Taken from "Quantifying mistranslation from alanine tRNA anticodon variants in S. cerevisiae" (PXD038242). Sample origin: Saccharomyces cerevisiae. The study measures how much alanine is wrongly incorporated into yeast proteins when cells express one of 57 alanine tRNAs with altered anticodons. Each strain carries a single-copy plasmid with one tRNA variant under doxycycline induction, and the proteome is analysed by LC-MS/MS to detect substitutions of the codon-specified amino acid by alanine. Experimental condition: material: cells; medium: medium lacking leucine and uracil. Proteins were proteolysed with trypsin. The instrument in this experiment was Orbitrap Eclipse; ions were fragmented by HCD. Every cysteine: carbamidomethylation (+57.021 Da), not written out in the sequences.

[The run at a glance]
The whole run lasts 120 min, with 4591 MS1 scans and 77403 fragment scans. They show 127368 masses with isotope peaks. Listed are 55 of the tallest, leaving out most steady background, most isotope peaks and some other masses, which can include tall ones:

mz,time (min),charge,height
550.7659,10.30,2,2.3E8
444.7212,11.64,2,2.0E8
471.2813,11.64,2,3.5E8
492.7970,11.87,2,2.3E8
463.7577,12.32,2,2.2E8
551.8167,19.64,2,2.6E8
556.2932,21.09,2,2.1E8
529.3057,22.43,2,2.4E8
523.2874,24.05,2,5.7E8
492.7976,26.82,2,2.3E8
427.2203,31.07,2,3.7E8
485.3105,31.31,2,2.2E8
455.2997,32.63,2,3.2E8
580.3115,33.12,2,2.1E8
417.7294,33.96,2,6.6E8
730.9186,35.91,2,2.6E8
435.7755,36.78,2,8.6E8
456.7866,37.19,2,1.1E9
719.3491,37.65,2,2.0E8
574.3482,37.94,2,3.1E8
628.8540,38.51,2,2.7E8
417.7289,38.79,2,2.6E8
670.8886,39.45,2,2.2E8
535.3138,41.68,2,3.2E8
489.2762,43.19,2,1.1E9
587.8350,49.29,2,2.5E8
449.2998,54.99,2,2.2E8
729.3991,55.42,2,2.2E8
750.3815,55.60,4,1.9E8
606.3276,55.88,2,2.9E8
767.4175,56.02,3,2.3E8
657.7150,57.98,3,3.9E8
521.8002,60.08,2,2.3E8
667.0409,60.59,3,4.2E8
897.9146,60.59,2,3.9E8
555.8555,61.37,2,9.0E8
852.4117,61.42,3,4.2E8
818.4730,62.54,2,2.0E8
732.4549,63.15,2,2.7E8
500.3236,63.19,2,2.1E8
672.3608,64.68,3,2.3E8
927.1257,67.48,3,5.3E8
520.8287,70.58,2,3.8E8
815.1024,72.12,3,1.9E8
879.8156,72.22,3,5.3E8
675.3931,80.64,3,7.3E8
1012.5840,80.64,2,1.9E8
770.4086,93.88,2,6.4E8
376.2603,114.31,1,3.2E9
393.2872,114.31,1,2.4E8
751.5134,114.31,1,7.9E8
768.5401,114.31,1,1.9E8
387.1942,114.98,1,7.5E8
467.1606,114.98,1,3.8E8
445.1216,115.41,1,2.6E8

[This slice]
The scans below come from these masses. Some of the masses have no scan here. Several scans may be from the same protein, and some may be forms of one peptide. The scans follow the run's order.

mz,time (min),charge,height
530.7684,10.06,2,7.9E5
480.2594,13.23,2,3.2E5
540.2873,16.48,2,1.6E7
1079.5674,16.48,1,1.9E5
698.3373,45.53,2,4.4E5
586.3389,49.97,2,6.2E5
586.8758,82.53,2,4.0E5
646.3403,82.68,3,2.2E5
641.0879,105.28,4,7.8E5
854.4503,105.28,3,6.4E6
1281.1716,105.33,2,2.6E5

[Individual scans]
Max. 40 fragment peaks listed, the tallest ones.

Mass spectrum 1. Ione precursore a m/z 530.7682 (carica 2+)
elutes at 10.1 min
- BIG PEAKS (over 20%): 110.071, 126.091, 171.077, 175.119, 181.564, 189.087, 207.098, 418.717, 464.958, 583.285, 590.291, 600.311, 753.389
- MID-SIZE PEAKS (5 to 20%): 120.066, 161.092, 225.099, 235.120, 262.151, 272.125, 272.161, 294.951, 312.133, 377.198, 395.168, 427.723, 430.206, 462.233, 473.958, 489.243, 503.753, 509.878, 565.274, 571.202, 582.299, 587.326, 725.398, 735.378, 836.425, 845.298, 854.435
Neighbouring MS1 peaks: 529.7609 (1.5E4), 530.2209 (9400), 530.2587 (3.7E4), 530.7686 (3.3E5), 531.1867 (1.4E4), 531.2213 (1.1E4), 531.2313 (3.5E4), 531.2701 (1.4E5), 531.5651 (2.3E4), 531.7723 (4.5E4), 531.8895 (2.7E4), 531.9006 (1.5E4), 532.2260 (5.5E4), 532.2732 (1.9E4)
Possible peptides:
1) HSSTK[Acetyl]K[Acetyl]TST [highly likely]
From: Pantothenate kinase CAB1 (CAB1, Q04430)
Ion assignments:
126.091: imm(K(ac)-NH3)
110.071: imm(H)
583.285: b5
753.389: b6
189.087: y2-H2O
418.717: y7^2
207.098: y2
427.723: b7^2
225.099: b2
836.425: y7
120.066: y1
565.274: b5-H2O
377.198: b6^2
272.161: int TK[Acetyl]
462.233: y8^2
854.435: b7
735.378: b6-H2O
395.168: b4-H2O
725.398: a6
312.133: b3

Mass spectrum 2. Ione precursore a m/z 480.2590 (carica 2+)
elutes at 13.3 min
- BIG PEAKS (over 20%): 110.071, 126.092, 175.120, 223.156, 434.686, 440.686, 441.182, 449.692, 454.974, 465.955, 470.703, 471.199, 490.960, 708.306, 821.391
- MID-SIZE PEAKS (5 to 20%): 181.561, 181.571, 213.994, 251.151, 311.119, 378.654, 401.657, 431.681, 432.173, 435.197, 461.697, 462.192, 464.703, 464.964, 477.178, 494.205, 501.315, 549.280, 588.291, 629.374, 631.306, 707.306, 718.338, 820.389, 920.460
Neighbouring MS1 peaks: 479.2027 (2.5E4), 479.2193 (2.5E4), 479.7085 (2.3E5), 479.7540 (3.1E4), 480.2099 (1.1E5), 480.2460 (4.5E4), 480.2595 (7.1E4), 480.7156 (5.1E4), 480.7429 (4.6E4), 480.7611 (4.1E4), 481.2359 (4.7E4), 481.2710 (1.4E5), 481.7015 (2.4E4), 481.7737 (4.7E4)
Possible peptides:
1) CK[Acetyl]QQVVR [about even]
From: SWI5-dependent HO expression protein 4 (SHE4, P51534), if the peptide is right
Ion assignments:
126.092: imm(K(ac)-NH3)
175.120: y1
629.374: y5
501.315: y4

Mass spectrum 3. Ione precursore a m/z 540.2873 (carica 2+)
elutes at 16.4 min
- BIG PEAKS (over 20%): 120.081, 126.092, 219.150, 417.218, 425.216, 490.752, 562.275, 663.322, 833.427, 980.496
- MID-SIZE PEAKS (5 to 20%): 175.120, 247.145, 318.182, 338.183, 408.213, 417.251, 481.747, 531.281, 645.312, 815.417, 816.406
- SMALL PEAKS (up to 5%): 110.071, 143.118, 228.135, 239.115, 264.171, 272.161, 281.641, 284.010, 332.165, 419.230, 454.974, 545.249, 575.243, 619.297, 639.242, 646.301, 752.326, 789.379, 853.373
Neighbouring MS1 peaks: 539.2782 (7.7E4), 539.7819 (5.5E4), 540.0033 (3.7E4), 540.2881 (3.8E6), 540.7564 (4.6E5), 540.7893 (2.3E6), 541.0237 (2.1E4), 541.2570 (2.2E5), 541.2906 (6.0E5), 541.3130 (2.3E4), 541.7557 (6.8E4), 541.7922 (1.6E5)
Possible peptides:
1) VFK[Acetyl]THSYR [almost certain]
From: Small ribosomal subunit protein uS19 (RPS15, Q01855)
Ion assignments:
663.322: y5
833.427: y6
490.752: y7^2
562.275: y4
219.150: a2
126.092: imm(K(ac)-NH3)
120.081: imm(F)
417.218: y6^2
980.496: y7
425.216: y3
417.251: b3
481.747: y7-H2O^2
175.120: y1
318.182: int FK[Acetyl]
247.145: b2
338.183: y2
531.281: parent-H2O^2
816.406: y6-NH3
645.312: y5-H2O
408.213: y6-H2O^2
815.417: y6-H2O
281.641: y4^2
332.165: y5^2
419.230: int FK[Acetyl]T
272.161: int K[Acetyl]T
646.301: y5-NH3
545.249: y4-NH3
239.115: int TH
143.118: imm(K(ac))
110.071: imm(H)

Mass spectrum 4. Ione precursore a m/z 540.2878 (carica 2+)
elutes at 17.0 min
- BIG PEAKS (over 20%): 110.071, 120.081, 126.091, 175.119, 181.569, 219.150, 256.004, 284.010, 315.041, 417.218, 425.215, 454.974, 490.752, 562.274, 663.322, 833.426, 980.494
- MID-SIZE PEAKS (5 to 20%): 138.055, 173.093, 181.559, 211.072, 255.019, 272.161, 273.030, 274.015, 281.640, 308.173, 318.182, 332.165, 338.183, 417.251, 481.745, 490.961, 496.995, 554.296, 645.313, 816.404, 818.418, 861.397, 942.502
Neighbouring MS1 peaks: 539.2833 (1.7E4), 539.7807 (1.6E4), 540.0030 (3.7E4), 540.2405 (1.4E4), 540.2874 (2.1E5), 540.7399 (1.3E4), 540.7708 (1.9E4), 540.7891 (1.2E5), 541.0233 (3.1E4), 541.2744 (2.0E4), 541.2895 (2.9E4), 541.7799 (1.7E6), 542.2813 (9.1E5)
The same precursor as scan 3. The peaks in common include that scan's y4, y4^2, y5, y5^2, y6, y6^2, y7 and y7^2.
Possible peptides:
1) VFK[Acetyl]THSYR [almost certain]
From: Small ribosomal subunit protein uS19 (RPS15, Q01855)
Ion assignments:
663.322: y5
126.091: imm(K(ac)-NH3)
833.426: y6
490.752: y7^2
219.150: a2
562.274: y4
120.081: imm(F)
425.215: y3
417.218: y6^2
175.119: y1
980.494: y7
110.071: imm(H)
338.183: y2
417.251: b3
281.640: y4^2
332.165: y5^2
816.404: y6-NH3
481.745: y7-H2O^2
272.161: int K[Acetyl]T
645.313: y5-H2O
318.182: int FK[Acetyl]

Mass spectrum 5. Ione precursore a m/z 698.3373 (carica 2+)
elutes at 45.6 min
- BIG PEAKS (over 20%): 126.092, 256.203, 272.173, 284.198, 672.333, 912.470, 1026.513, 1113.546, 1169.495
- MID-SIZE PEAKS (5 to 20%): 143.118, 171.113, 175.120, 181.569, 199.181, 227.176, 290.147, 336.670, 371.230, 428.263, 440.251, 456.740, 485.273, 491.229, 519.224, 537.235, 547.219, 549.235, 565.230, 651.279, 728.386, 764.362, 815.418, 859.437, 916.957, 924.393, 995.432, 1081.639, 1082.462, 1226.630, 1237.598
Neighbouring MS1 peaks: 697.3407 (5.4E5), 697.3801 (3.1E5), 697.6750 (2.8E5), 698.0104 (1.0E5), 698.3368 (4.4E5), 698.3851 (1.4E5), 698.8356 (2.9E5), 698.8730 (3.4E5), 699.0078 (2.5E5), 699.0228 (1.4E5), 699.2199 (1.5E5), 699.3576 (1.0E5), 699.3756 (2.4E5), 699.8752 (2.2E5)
Possible peptides:
1) LLSSACIDETMR [almost certain]
From: SWI5-dependent HO expression protein 4 (SHE4, P51534)
Ion assignments:
1169.495: y10
175.120: y1
199.181: a2
924.393: y7
519.224: y4-NH3
1082.462: y9
651.279: y5
995.432: y8
227.176: b2
764.362: y6

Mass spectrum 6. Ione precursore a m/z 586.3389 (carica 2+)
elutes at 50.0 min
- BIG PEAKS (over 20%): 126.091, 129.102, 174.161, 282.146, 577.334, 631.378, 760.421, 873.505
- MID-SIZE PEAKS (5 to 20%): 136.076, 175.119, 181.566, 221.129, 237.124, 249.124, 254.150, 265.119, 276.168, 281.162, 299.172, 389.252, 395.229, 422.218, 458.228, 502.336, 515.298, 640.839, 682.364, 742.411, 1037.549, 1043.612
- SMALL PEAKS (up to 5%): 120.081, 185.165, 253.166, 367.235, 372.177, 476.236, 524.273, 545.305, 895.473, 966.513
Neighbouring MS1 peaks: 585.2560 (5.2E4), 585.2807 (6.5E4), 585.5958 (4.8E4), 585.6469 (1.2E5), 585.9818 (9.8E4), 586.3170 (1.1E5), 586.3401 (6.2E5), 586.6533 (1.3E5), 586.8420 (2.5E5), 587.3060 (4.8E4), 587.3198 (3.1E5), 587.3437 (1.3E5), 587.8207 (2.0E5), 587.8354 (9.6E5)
Possible peptides:
1) QK[Acetyl]IEEILTR [almost certain]
From: SWI5-dependent HO expression protein 4 (SHE4, P51534)
Ion assignments:
577.334: parent-H2O^2
873.505: y7
760.421: y6
282.146: b2-NH3
126.091: imm(K(ac)-NH3)
631.378: y5
502.336: y4
389.252: y3
175.119: y1
299.172: b2
395.229: b3-NH3
742.411: y6-H2O
281.162: b2-H2O
276.168: y2
1043.612: y8
372.177: int IEE
524.273: b4-NH3

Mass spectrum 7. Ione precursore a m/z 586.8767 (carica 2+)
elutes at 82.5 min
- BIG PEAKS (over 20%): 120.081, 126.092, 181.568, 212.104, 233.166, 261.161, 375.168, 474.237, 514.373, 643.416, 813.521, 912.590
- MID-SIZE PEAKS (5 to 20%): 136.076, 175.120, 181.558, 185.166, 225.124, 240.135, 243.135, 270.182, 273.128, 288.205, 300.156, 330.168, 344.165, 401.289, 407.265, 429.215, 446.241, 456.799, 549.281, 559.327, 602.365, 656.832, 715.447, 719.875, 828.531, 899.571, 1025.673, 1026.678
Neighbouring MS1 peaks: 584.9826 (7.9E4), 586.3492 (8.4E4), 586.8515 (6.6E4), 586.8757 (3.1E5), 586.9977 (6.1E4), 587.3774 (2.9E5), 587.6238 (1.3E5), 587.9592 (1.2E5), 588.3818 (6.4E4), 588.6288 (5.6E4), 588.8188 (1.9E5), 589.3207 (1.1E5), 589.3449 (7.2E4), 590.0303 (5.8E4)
Possible peptides:
1) FLVK[Acetyl]ELILR [almost certain]
From: SWI5-dependent HO expression protein 4 (SHE4, P51534)
Ion assignments:
912.590: y7
813.521: y6
233.166: a2
643.416: y5
261.161: b2
120.081: imm(F)
126.092: imm(K(ac)-NH3)
514.373: y4
175.120: y1
456.799: y7^2
225.124: int EL-H2O
401.289: y3
270.182: int VK[Acetyl]
288.205: y2
1026.678: y8+i
407.265: y6^2
1025.673: y8
300.156: int K[Acetyl]E
243.135: int EL

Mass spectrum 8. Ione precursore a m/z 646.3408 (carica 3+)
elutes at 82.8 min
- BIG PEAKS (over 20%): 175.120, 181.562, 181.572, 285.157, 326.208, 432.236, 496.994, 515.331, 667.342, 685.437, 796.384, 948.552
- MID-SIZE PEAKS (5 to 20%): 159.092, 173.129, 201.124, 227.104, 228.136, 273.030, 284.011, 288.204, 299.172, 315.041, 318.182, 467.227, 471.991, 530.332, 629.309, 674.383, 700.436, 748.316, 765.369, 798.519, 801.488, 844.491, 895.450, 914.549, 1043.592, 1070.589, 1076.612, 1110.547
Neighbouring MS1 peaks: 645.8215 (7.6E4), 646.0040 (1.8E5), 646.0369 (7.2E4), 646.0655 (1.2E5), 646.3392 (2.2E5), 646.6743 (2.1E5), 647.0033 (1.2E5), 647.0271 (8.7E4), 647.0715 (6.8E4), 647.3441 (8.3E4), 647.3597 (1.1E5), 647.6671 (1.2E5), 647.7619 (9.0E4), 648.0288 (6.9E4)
Possible peptides:
1) VFEEQDLQFTK[Acetyl]ELLR [almost certain]
From: SWI5-dependent HO expression protein 4 (SHE4, P51534)
Ion assignments:
175.120: y1
948.552: y7
801.488: y6
288.204: y2
748.316: b6
700.436: y5
530.332: y4
1076.612: y8

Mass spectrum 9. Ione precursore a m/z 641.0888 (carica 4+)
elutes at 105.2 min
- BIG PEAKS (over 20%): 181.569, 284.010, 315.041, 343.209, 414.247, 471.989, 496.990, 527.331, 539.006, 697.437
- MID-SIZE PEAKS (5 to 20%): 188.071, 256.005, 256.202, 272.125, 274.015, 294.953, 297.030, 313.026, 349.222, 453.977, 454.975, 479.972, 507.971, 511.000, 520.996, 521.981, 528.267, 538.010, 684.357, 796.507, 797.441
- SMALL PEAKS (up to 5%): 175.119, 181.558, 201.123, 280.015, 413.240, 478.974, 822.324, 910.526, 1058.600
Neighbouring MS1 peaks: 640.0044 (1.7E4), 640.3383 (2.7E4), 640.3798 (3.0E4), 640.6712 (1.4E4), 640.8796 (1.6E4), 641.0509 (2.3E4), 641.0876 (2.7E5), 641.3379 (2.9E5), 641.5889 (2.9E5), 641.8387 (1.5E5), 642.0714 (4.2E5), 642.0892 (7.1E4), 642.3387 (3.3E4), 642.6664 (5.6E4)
Possible peptides:
1) GVDLEK[Acetyl]LLEM[Oxidation]STEDFVK[Acetyl]LAPAR [highly likely]
From: Small ribosomal subunit protein uS19 (RPS15, Q01855)
Ion assignments:
527.331: y5
414.247: y4
697.437: y6
343.209: y3
272.125: b3
684.357: b6
349.222: y6^2
796.507: y7
797.441: b7
528.267: int DLEK[Acetyl]
175.119: y1
1058.600: y9
910.526: b8
413.240: int LEK[Acetyl]

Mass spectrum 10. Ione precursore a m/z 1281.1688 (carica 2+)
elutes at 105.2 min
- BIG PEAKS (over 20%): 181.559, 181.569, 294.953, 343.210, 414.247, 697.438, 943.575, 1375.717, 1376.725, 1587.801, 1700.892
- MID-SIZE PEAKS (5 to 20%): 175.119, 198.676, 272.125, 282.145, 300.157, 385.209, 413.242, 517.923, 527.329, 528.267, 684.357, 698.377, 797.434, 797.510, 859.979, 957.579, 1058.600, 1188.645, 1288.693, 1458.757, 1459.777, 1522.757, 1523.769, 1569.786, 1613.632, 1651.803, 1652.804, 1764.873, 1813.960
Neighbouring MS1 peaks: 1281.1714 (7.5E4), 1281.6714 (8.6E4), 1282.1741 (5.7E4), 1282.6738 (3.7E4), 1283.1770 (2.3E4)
Same neutral mass as scan 9, at another charge and at about the same time. Shared peaks include that scan's b6, b7, y1, y3, y4, y5, y6 and y9.
Possible peptides:
1) GVDLEK[Acetyl]LLEM[Oxidation]STEDFVK[Acetyl]LAPAR [highly likely]
From: Small ribosomal subunit protein uS19 (RPS15, Q01855)
Ion assignments:
343.210: y3
414.247: y4
1587.801: y14-CH4SO
1700.892: y15-CH4SO
697.438: y6
943.575: y8
1376.725: y12+i
1375.717: y12
527.329: y5
528.267: int DLEK[Acetyl]
1058.600: y9
684.357: b6
175.119: y1
1652.804: y14+i
1764.873: y15
1458.757: y13-CH4SO
1523.769: y13+i
1522.757: y13
1288.693: y11
1651.803: y14
797.434: b7
385.209: b4
272.125: b3
413.242: int LEK[Acetyl]

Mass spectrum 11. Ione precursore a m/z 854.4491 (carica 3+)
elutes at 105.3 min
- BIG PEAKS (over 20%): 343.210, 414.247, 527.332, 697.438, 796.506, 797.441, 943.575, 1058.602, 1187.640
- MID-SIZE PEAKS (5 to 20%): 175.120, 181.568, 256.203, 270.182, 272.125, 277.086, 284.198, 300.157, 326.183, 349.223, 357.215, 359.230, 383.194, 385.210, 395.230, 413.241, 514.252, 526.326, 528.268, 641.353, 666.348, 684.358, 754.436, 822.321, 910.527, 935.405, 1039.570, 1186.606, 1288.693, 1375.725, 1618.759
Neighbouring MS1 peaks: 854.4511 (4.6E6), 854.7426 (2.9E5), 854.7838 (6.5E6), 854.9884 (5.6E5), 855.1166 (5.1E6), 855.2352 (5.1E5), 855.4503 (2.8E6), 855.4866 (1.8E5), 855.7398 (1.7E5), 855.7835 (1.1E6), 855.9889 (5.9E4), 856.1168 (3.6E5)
Same neutral mass as scan 9, at another charge and at about the same time. Shared peaks include that scan's y1, y3, y4, y5, y6, y6^2, y7 and y9.
Possible peptides:
1) GVDLEK[Acetyl]LLEM[Oxidation]STEDFVK[Acetyl]LAPAR [highly likely]
From: Small ribosomal subunit protein uS19 (RPS15, Q01855)
Ion assignments:
343.210: y3
414.247: y4
697.438: y6
527.332: y5
796.506: y7
1058.602: y9
1187.640: y10
943.575: y8
797.441: b7
684.358: b6
272.125: b3
910.527: b8
175.120: y1
1375.725: y12
326.183: y3-NH3
1039.570: b9
528.268: int DLEK[Acetyl]
256.203: int K[Acetyl]L-CO
413.241: int LEK[Acetyl]
1288.693: y11
284.198: int K[Acetyl]L
514.252: b5
1186.606: b10
385.210: b4
300.157: int EK[Acetyl]
349.223: y6^2
395.230: int LEK[Acetyl]-H2O
526.326: int LEK[Acetyl]L
270.182: int VK[Acetyl]
1618.759: b14
277.086: int EM[Oxidation]
357.215: a4
666.348: b6-H2O

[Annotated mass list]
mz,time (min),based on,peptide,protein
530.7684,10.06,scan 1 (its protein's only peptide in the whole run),HSSTK[Acetyl]K[Acetyl]TST,CAB1 (rests on one peptide)
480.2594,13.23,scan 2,CK[Acetyl]QQVVR (uncertain),"SHE4, if the peptide is right"
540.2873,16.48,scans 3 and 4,VFK[Acetyl]THSYR,RPS15
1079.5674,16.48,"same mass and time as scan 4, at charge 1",VFK[Acetyl]THSYR,RPS15
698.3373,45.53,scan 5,LLSSACIDETMR,SHE4
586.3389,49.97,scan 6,QK[Acetyl]IEEILTR,SHE4
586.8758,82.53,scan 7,FLVK[Acetyl]ELILR,SHE4
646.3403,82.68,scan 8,VFEEQDLQFTK[Acetyl]ELLR,SHE4
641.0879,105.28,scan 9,GVDLEK[Acetyl]LLEM[Oxidation]STEDFVK[Acetyl]LAPAR,RPS15
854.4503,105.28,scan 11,GVDLEK[Acetyl]LLEM[Oxidation]STEDFVK[Acetyl]LAPAR,RPS15
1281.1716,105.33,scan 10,GVDLEK[Acetyl]LLEM[Oxidation]STEDFVK[Acetyl]LAPAR,RPS15

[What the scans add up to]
- Scans 3, 4, 9, 10 and 11: 2 peptides of Small ribosomal subunit protein uS19 (RPS15, Q01855). These scans cover residues 11-40 of its 142 residues.
- Scans 5, 6, 7 and 8: 4 peptides of SWI5-dependent HO expression protein 4 (SHE4, P51534). These scans cover residues 69-77, 167-175 and 259-285 of its 789 residues. Scan 2 may belong here too.